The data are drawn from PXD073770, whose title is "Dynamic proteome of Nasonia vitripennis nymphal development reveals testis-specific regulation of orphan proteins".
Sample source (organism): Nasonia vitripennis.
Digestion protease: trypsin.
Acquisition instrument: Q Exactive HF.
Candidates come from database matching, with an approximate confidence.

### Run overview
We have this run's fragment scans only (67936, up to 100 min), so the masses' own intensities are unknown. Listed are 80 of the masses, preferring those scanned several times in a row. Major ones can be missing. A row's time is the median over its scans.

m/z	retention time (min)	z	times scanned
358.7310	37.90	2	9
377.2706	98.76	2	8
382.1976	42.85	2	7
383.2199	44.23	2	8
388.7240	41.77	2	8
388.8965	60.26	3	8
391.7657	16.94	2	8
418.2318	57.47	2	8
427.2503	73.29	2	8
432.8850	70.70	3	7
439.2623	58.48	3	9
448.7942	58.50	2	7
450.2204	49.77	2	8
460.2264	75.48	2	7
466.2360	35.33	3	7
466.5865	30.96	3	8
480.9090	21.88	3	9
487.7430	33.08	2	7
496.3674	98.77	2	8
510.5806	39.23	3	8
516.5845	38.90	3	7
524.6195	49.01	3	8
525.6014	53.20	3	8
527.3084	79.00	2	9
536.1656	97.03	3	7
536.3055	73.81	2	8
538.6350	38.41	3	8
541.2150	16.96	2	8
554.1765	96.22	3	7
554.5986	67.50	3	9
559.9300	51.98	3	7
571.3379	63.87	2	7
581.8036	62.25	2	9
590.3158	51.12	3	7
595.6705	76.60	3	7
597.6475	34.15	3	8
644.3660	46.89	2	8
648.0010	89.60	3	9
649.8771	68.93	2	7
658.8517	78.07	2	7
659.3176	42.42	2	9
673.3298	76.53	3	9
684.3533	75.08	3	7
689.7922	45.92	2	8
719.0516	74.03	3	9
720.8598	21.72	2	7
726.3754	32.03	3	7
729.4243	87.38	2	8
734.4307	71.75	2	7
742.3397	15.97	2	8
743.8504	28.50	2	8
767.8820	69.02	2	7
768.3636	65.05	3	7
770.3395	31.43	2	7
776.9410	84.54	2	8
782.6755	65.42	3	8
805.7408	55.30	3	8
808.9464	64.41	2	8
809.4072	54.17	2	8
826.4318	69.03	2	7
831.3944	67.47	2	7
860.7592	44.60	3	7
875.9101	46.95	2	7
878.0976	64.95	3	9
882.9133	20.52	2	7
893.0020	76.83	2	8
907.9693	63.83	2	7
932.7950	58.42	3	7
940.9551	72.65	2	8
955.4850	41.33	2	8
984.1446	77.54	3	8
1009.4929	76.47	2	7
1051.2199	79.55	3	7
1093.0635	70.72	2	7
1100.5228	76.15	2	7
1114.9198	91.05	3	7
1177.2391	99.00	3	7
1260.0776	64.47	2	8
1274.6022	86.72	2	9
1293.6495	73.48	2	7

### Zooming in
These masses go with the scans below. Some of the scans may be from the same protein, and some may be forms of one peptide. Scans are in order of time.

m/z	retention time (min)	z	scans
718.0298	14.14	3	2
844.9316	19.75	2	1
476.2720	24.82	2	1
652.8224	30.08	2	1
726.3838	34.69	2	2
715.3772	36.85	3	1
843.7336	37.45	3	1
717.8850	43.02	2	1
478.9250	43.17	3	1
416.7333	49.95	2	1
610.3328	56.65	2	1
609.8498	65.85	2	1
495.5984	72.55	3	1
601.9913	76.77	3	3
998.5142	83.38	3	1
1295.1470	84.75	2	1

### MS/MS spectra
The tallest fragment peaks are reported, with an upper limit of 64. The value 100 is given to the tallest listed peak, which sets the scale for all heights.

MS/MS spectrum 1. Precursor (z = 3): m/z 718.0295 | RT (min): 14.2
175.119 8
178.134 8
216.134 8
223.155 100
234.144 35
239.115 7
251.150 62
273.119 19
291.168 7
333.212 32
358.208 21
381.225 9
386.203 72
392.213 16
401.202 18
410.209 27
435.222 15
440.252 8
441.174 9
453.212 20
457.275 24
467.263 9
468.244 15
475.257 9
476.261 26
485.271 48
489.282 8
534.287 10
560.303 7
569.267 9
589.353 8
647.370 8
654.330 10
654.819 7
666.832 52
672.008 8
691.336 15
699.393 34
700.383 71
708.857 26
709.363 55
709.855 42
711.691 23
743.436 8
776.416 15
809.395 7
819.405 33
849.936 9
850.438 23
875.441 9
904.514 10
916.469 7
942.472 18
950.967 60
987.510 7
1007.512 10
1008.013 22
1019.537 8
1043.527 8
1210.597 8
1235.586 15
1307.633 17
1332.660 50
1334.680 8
Fragment annotation:
mz,ion
234.144,y2
435.222,y4
534.287,y5
647.370,y6
776.416,y7
904.514,y8
1019.537,y9
1332.660,y12
666.832,y12++
849.936,y15++
950.967,y17++
1007.512,y18++
672.008,y18+++
251.150,b2
453.212,b4
819.405,b7
410.209,b7++
916.469,b8
809.395,b14++
216.134,y2-H2O
401.202,b7-H2O++
223.155,a2
711.691,parent-H2O+++
239.115,int HT
441.174,int SDHT
850.438,y15++ M+1
1008.013,y18++ M+1
Best hit: HISDHTKPSEDKEIVNSSK with an M+1 precursor
Assignment confidence: 99%
Alternative assignments: -
Protein: Large ribosomal subunit protein mL53 (A0A7M6UMX2)

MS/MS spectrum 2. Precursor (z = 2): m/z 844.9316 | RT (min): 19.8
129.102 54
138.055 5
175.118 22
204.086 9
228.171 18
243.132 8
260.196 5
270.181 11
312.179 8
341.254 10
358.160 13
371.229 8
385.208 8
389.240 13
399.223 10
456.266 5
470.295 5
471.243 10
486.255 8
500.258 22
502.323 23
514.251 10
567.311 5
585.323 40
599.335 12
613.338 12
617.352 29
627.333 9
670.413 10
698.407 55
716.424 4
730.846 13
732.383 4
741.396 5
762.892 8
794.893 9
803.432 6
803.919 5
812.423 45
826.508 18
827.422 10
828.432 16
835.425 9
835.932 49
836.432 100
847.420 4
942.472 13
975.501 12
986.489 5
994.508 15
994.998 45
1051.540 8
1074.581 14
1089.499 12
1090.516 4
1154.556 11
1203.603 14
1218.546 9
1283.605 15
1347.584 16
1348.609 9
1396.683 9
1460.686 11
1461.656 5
Fragment annotation: nothing assigned
Best hit: none found

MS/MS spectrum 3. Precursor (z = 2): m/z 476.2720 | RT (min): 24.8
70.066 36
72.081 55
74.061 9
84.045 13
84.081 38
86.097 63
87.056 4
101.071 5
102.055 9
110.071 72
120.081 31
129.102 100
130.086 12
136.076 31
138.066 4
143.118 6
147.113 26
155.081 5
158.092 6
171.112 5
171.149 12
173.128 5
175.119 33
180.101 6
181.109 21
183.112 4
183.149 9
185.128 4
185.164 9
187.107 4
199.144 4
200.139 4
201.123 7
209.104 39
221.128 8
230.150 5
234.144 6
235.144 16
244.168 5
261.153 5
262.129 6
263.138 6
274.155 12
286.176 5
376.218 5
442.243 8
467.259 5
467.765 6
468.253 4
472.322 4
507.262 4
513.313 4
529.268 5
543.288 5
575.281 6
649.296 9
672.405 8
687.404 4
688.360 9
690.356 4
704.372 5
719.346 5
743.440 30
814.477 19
Fragment annotation:
mz,ion
175.119,y1
472.322,y4
672.405,y6
743.440,y7
814.477,y8
209.104,b2
158.092,y1-NH3
262.129,b3-H2O
181.109,a2
84.045,imm(E-H2O)
86.097,imm(L/I)
102.055,imm(E)
110.071,imm(H)
Best hit: HAAAELALR
Assignment confidence: 99%
Alternative assignments: -
Protein: Double-stranded RNA-specific editase Adar (A0A7M7PVV2)

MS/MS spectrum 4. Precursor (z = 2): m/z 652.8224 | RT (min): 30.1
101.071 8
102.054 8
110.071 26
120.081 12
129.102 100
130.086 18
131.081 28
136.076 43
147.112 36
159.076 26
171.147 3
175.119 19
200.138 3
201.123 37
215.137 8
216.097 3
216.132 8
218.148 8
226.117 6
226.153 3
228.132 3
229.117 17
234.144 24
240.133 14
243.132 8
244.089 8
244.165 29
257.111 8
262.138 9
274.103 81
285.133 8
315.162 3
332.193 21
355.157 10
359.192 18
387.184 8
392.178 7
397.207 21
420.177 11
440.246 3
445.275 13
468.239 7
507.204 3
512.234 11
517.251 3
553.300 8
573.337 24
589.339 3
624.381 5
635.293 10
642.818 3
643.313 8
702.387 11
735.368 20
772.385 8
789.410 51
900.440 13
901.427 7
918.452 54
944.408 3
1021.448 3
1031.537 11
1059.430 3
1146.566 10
Fragment annotation:
mz,ion
147.112,y1
218.148,y2
332.193,y3
445.275,y4
573.337,y6
702.387,y7
789.410,y8
918.452,y9
1031.537,y10
1146.566,y11
159.076,b2
274.103,b3
387.184,b4
129.102,y1-H2O
130.086,y1-NH3
200.138,y2-H2O
201.123,y2-NH3
315.162,y3-NH3
772.385,y8-NH3
900.440,y9-H2O
901.427,y9-NH3
131.081,a2
359.192,a4
215.137,int IE-CO
228.132,int IN
229.117,int DI
243.132,int IE
102.054,imm(E)
Best hit: SADIESEGAINAK
Assignment confidence: 99%
Alternative assignments: -
Protein: Double-stranded RNA-specific editase Adar (A0A7M7PVV2)

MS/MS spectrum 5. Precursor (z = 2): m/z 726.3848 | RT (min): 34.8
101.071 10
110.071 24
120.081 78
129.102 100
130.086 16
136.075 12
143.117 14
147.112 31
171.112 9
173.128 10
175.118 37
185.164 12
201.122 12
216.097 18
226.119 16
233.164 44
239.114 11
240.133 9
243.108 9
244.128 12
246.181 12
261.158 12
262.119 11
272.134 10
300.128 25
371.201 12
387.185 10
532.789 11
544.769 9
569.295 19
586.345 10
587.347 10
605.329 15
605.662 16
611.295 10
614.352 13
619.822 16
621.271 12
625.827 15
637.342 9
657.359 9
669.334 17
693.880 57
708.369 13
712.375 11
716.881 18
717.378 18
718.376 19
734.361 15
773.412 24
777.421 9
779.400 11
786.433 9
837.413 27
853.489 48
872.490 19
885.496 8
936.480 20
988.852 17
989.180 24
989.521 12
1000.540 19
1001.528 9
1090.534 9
Fragment annotation:
mz,ion
175.118,y1
708.369,y6
837.413,y7
936.480,y8
532.789,y9++
625.827,y11++
669.334,y12++
201.122,b2
387.185,b4
614.352,b6
773.412,y7-CH4SO
637.342,y12-CH4SO++
173.128,a2
693.880,parent-CH4SO++
716.881,parent-H2O++
717.378,parent-NH3++
Best hit: LSADKVEM(ox)ATLTR with an M+1 precursor
Assignment confidence: 99%
Alternative assignments: -
Protein: Proteasome subunit alpha type (A0A7M7QWT6)

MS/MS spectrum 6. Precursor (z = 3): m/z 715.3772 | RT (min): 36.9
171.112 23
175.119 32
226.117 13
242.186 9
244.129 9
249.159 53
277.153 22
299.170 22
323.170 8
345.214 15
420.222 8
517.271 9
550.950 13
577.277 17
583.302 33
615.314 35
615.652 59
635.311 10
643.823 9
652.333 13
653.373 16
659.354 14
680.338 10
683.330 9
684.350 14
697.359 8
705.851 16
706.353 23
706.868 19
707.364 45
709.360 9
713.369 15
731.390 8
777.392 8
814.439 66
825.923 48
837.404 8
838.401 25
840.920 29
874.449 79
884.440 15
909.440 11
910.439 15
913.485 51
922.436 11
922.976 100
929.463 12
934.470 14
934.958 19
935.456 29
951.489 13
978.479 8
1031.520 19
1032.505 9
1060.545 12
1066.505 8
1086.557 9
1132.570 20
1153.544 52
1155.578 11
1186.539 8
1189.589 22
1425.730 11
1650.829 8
Fragment annotation:
mz,ion
175.119,y1
814.439,y7
929.463,y8
1425.730,y13
713.369,y13++
777.392,y15++
1650.829,y16
825.923,y16++
874.449,y17++
922.976,y18++
615.652,y18+++
171.112,b2
299.170,b3
1086.557,b12
709.360,parent-NH3+++
226.117,int PGA
323.170,int QPP
420.222,int QPPP
517.271,int PPPGAP
Best hit: VAQPPPGAPSSPKDPSNELVR with an M+1 precursor
Assignment confidence: 99%
Alternative assignments: -
Protein: Tensin (A0A7M7TB54)

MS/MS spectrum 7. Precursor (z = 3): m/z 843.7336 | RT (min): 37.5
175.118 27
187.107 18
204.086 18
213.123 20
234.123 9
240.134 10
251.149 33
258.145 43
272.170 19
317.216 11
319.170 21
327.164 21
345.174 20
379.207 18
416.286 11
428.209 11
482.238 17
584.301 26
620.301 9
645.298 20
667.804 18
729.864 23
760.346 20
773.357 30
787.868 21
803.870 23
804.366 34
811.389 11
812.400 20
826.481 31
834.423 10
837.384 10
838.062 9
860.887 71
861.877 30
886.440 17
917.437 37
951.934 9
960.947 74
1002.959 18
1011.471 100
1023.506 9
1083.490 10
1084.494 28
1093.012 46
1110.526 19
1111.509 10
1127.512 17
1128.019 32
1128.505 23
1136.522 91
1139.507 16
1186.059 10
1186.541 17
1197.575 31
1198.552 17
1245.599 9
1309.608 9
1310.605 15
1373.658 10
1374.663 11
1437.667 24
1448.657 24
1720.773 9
Fragment annotation:
mz,ion
175.118,y1
319.170,y3
482.238,y4
645.298,y5
773.357,y6
886.440,y7
1023.506,y8
1110.526,y9
1197.575,y10
667.804,y11++
1448.657,y13
760.346,y14++
803.870,y15++
1720.773,y16
860.887,y16++
917.437,y17++
960.947,y18++
1011.471,y19++
1093.012,y20++
1136.522,y21++
1186.059,y22++
258.145,b3
345.174,b4
1373.658,y12-H2O
951.934,y18-H2O++
1002.959,y19-NH3++
1084.494,y20-NH3++
1127.512,y21-H2O++
1128.019,y21-NH3++
240.134,b3-H2O
327.164,b4-H2O
838.062,parent-NH3+++
187.107,int VS
251.149,int HI
379.207,int HIQ
804.366,y15++ M+1
1374.663,y12-H2O M+1
Best hit: SAVSYTSINSAGGHSSHIQYYGSR
Assignment confidence: 99%
Alternative assignments: -
Protein: Tensin (A0A7M7TB54)

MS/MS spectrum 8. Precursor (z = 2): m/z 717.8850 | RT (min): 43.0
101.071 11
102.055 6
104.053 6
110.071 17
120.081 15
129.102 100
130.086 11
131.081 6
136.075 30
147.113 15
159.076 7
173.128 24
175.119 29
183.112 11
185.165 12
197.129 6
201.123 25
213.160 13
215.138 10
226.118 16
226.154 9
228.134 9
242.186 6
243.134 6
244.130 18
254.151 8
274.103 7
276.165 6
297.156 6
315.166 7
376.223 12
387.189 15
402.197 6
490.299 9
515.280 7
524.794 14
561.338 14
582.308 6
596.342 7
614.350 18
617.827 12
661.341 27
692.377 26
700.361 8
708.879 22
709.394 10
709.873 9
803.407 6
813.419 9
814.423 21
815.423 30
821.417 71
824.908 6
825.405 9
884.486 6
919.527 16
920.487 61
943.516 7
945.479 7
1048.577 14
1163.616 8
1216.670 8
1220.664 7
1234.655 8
Fragment annotation:
mz,ion
175.119,y1
276.165,y2
490.299,y4
561.338,y5
692.377,y6
821.417,y7
920.487,y8
1048.577,y9
524.794,y9++
1163.616,y10
582.308,y10++
1234.655,y11
617.827,y11++
661.341,y12++
201.123,b2
387.189,b4
515.280,b5
614.350,b6
945.479,b9
803.407,y7-H2O
183.112,b2-H2O
254.151,b3-H2O
596.342,b6-H2O
173.128,a2
708.879,parent-H2O++
131.081,int SA-CO
159.076,int SA
197.129,int TL-H2O
215.138,int TL
244.130,int DK
274.103,int SAD
315.166,int ADK
402.197,int SADK
102.055,imm(E)
104.053,imm(M)
Best hit: LSADKVEMATLTR
Assignment confidence: 99%
Alternative assignments: -
Protein: Proteasome subunit alpha type (A0A7M7QWT6)

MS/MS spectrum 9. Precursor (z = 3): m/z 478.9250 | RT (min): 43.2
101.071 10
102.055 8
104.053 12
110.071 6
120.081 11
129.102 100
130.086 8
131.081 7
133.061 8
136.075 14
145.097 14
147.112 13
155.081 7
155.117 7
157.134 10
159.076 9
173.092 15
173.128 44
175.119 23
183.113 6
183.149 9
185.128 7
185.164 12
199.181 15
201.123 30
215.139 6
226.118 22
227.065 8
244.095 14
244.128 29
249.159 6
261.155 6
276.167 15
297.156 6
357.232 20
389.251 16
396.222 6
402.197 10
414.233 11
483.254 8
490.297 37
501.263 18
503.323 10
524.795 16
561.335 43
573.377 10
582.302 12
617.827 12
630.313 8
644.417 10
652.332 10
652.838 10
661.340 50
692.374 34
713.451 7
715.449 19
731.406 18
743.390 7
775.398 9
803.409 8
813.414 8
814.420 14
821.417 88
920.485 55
The same neutral mass as scan 8, at another charge and at about the same time. Recurring here: that scan's y5, y6, y7, y8, y9++, y10++, y11++ and y12++.
Fragment annotation:
mz,ion
175.119,y1
276.167,y2
389.251,y3
490.297,y4
561.335,y5
692.374,y6
821.417,y7
920.485,y8
524.795,y9++
582.302,y10++
617.827,y11++
661.340,y12++
201.123,b2
743.390,b7
803.409,y7-H2O
652.332,y12-H2O++
183.113,b2-H2O
173.128,a2
131.081,int SA-CO
145.097,int AT-CO
155.081,int AT-H2O
159.076,int SA
173.092,int AT
215.139,int TL
244.128,int DK
402.197,int SADK
414.233,int ADKV
102.055,imm(E)
104.053,imm(M)
652.838,y12-H2O++ M+1
Best hit: LSADKVEMATLTR
Assignment confidence: 99%
Alternative assignments: -
Protein: Proteasome subunit alpha type (A0A7M7QWT6)

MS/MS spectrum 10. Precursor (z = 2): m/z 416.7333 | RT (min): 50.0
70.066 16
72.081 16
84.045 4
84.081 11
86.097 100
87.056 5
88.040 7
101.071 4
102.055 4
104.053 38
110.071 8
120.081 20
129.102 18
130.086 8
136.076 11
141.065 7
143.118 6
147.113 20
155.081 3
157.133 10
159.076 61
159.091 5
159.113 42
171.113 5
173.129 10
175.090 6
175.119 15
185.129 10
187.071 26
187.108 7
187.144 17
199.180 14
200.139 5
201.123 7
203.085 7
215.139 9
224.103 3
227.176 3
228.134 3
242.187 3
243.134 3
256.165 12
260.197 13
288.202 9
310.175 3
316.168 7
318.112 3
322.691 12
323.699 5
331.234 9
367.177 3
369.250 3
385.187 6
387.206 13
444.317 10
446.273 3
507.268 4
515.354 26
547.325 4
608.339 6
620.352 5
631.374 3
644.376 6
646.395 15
Fragment annotation:
mz,ion
147.113,y1
260.197,y2
331.234,y3
444.317,y4
515.354,y5
646.395,y6
323.699,y6++
187.071,b2
318.112,b3
129.102,y1-H2O
130.086,y1-NH3
242.187,y2-H2O
88.040,a1
159.076,a2
157.133,int AL-CO
175.090,int AM-CO
185.129,int AL
203.085,int AM
256.165,int ALA
316.168,int MAL
369.250,int ALAI
387.206,int AMAL
84.081,imm(K-NH3)
86.097,imm(L/I)
104.053,imm(M)
Best hit: DAMALAIK
Assignment confidence: 99%
Alternative assignments: -
Protein: Proteasome subunit alpha type (A0A7M7QWT6)

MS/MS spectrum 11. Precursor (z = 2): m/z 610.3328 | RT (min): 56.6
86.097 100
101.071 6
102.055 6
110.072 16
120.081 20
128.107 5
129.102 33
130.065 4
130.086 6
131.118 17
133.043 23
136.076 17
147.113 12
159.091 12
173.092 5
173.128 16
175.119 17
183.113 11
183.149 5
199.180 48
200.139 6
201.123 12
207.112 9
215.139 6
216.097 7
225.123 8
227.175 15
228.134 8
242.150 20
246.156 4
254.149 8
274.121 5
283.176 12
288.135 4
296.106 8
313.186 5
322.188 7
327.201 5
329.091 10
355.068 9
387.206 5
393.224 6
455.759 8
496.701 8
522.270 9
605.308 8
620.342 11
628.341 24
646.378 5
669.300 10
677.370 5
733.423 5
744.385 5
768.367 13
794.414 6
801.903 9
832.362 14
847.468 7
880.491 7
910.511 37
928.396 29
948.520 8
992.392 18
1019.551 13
Fragment annotation:
mz,ion
147.113,y1
620.342,y5
733.423,y6
847.468,y7
948.520,y8
1019.551,y9
201.123,b2
129.102,y1-H2O
130.086,y1-NH3
183.113,b2-H2O
254.149,b3-H2O
173.128,a2
387.206,int C(cam)IL
86.097,imm(L/I)
133.043,imm(C(cam))
Best hit: VTATNISC(cam)ILK
Assignment confidence: 90%
Alternative assignments: -
Protein: Large ribosomal subunit protein mL53 (A0A7M6UMX2)

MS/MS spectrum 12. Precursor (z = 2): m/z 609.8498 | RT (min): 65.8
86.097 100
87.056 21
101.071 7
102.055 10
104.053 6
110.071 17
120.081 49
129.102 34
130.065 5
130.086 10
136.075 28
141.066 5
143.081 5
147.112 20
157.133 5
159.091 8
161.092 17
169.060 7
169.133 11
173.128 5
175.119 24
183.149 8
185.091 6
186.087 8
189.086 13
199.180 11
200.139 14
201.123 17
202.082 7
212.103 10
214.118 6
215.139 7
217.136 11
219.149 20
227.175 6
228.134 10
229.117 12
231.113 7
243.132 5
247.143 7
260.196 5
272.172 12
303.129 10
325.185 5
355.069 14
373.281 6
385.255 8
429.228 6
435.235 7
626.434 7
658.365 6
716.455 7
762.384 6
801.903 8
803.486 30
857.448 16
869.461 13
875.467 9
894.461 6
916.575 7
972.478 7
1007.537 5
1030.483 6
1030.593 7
Fragment annotation:
mz,ion
147.112,y1
260.196,y2
373.281,y3
716.455,y6
803.486,y7
916.575,y8
189.086,b2
303.129,b3
129.102,y1-H2O
130.086,y1-NH3
161.092,a2
86.097,imm(L/I)
87.056,imm(N)
102.055,imm(E)
Best hit: TSNLSTLELLK
Assignment confidence: 99%
Alternative assignments: -
Protein: Large ribosomal subunit protein mL53 (A0A7M6UMX2)

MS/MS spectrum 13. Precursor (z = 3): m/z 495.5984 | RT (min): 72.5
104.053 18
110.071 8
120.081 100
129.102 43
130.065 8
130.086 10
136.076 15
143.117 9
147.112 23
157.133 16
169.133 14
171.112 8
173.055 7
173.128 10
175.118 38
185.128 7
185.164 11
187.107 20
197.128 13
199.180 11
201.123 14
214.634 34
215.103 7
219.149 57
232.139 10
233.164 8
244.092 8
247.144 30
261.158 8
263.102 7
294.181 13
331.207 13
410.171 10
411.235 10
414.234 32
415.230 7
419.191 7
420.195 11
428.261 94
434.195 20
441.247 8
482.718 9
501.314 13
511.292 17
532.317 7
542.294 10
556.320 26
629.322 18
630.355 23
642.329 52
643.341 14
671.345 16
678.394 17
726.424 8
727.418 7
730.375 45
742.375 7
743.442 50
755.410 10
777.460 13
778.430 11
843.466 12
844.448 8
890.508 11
Fragment annotation:
mz,ion
147.112,y1
294.181,y2
441.247,y3
542.294,y4
629.322,y5
730.375,y6
843.466,y7
414.234,b4
511.292,b5
642.329,b6
755.410,b7
129.102,y1-H2O
130.086,y1-NH3
247.144,b5-H2O++
727.418,a7
104.053,imm(M)
120.081,imm(F)
Best hit: KGDLPMITSTFFK
Assignment confidence: 99%
Alternative assignments: -
Protein: SUI1 domain-containing protein (100119522, A0A7M7LUL9)
Further peaks fit a co-eluting peptide: VFFDMTADGAPVGR (3+, m/z 494.91): y1 175.118, y2 232.139, y3 331.207, y4 428.261, y6 556.320, y7 671.345

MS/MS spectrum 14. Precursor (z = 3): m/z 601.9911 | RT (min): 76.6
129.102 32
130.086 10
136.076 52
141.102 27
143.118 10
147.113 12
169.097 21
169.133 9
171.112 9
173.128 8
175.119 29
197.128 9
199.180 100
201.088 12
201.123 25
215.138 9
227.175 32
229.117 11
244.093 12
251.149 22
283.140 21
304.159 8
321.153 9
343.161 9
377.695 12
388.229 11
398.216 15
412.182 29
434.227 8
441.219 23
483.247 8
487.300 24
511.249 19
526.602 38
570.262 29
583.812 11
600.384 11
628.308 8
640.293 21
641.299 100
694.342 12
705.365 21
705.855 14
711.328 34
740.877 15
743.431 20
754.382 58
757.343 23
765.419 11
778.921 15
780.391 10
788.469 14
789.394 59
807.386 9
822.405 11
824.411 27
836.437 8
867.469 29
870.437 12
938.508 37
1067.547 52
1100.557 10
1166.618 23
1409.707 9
Fragment annotation:
mz,ion
175.119,y1
304.159,y2
441.219,y3
570.262,y4
641.299,y5
321.153,y5++
754.382,y6
377.695,y6++
867.469,y7
938.508,y8
1067.547,y9
1166.618,y10
583.812,y10++
1409.707,y12
740.877,y13++
789.394,y14++
526.602,y14+++
227.175,b2
780.391,y14-H2O++
199.180,a2
141.102,int PA-CO
169.097,int PA
201.088,int EA
201.123,int EV-CO
229.117,int EV
244.093,int NE
283.140,int PAN
343.161,int NEV
412.182,int PANE
511.249,int PANEV
640.293,int PANEVE
Best hit: ILPANEVEALIAEHER
Assignment confidence: 99%
Alternative assignments: -
Protein: Proteasome subunit alpha type (A0A7M7QWT6)

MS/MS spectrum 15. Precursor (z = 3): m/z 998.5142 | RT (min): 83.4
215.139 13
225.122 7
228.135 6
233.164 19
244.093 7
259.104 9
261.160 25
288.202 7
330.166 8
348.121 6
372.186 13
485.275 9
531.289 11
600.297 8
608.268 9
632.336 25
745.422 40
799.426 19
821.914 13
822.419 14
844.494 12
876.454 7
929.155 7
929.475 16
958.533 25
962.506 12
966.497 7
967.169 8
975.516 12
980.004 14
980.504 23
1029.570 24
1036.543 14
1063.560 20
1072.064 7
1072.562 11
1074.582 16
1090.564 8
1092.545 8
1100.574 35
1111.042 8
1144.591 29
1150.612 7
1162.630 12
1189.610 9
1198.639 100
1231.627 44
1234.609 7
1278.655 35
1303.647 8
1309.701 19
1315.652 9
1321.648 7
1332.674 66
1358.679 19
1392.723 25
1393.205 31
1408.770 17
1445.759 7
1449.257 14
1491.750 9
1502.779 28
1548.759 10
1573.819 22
Fragment annotation:
mz,ion
288.202,y2
531.289,y4
632.336,y5
745.422,y6
844.494,y7
958.533,y8
1029.570,y9
1144.591,y10
1231.627,y11
1332.674,y12
1445.759,y13
1502.779,y14
1573.819,y15
876.454,b7
975.516,b8
1074.582,b9
1234.609,b10
1321.648,b11
1491.750,b13
1548.759,b14
1315.652,y12-NH3
1303.647,b11-H2O
822.419,b15-H2O++
215.139,int IT
228.135,int LN
244.093,int NE
485.275,int KLNE
Best hit: IYKLNEDVVC(cam)SVAGITSDANVLTNELR
Assignment confidence: 99%
Alternative assignments: -
Protein: Proteasome subunit alpha type (A0A7M7QWT6)

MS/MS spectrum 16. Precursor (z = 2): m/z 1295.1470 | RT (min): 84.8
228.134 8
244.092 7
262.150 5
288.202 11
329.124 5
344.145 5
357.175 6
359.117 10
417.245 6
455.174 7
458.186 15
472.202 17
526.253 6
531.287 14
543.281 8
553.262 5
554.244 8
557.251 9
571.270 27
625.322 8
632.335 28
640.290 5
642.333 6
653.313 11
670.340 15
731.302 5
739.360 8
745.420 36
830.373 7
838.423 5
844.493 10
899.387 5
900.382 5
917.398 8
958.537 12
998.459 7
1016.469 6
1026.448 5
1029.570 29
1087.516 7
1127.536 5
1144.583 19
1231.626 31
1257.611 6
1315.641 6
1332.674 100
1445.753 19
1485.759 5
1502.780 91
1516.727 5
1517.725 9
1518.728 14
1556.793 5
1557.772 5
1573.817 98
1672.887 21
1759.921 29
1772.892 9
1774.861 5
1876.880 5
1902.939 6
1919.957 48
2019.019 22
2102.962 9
Against scan 15, this peptide measures about 404.24 Da lighter. Shared peaks include that scan's y8, y9, y10, y11, y12, y13, y14 and y15. Moved by the same mass: that scan's b7 to 472.202 (b4 here), b8 to 571.270 (b5 here), b9 to 670.340 (b6 here), b10 to 830.373 (b7 here), b11 to 917.398 (b8 here).
Fragment annotation:
mz,ion
288.202,y2
417.245,y3
531.287,y4
632.335,y5
745.420,y6
844.493,y7
958.537,y8
1029.570,y9
1144.583,y10
1231.626,y11
1332.674,y12
1445.753,y13
1502.780,y14
1573.817,y15
1672.887,y16
1759.921,y17
1919.957,y18
2019.019,y19
228.134,b2
357.175,b3
472.202,b4
571.270,b5
670.340,b6
830.373,b7
917.398,b8
1016.469,b9
1087.516,b10
1257.611,b12
1315.641,y12-NH3
1485.759,y14-NH3
1556.793,y15-NH3
1902.939,y18-NH3
455.174,b4-NH3
553.262,b5-H2O
554.244,b5-NH3
653.313,b6-NH3
899.387,b8-H2O
900.382,b8-NH3
998.459,b9-H2O
244.092,int NE
344.145,int EDV
359.117,int NED
458.186,int NEDV
Best hit: LNEDVVC(cam)SVAGITSDANVLTNELR
Assignment confidence: 99%
Alternative assignments: -
Protein: Proteasome subunit alpha type (A0A7M7QWT6)

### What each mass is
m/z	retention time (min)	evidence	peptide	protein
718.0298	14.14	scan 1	HISDHTKPSEDKEIVNSSK with an M+1 precursor	Large ribosomal subunit protein mL53 (A0A7M6UMX2)
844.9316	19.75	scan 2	unknown	-
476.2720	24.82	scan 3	HAAAELALR	Double-stranded RNA-specific editase Adar (A0A7M7PVV2)
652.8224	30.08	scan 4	SADIESEGAINAK	Double-stranded RNA-specific editase Adar (A0A7M7PVV2)
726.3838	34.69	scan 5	LSADKVEM(ox)ATLTR with an M+1 precursor	Proteasome subunit alpha type (A0A7M7QWT6)
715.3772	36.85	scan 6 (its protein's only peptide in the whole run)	VAQPPPGAPSSPKDPSNELVR with an M+1 precursor	Tensin (A0A7M7TB54) (rests on one peptide)
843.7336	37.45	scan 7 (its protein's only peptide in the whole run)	SAVSYTSINSAGGHSSHIQYYGSR	Tensin (A0A7M7TB54) (rests on one peptide)
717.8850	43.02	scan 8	LSADKVEMATLTR	Proteasome subunit alpha type (A0A7M7QWT6)
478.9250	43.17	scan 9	LSADKVEMATLTR	Proteasome subunit alpha type (A0A7M7QWT6)
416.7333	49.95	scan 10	DAMALAIK	Proteasome subunit alpha type (A0A7M7QWT6)
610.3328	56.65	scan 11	VTATNISC(cam)ILK	Large ribosomal subunit protein mL53 (A0A7M6UMX2)
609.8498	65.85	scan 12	TSNLSTLELLK	Large ribosomal subunit protein mL53 (A0A7M6UMX2)
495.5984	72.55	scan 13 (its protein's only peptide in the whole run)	KGDLPMITSTFFK	SUI1 domain-containing protein (A0A7M7LUL9) (rests on one peptide)
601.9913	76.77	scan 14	ILPANEVEALIAEHER	Proteasome subunit alpha type (A0A7M7QWT6)
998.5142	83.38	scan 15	IYKLNEDVVC(cam)SVAGITSDANVLTNELR	Proteasome subunit alpha type (A0A7M7QWT6)
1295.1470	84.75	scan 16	LNEDVVC(cam)SVAGITSDANVLTNELR	Proteasome subunit alpha type (A0A7M7QWT6)

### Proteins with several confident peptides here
- Scans 1, 11 and 12: 3 peptides of Large ribosomal subunit protein mL53 (A0A7M6UMX2). These scans cover residues 60-70, 96-106 and 111-129 of its 136 residues.
- Scans 3 and 4: 2 peptides of Double-stranded RNA-specific editase Adar (A0A7M7PVV2). These scans cover residues 51-63 and 124-132 of its 655 residues.
- Scans 5, 8, 9, 10, 14, 15 and 16: 5 peptides of Proteasome subunit alpha type (A0A7M7QWT6). These scans cover residues 65-91, 188-195, 206-218 and 227-242 of its 257 residues.
- Scans 6 and 7: 2 peptides of Tensin (A0A7M7TB54). These scans cover residues 1453-1476 and 1544-1564 of its 1782 residues.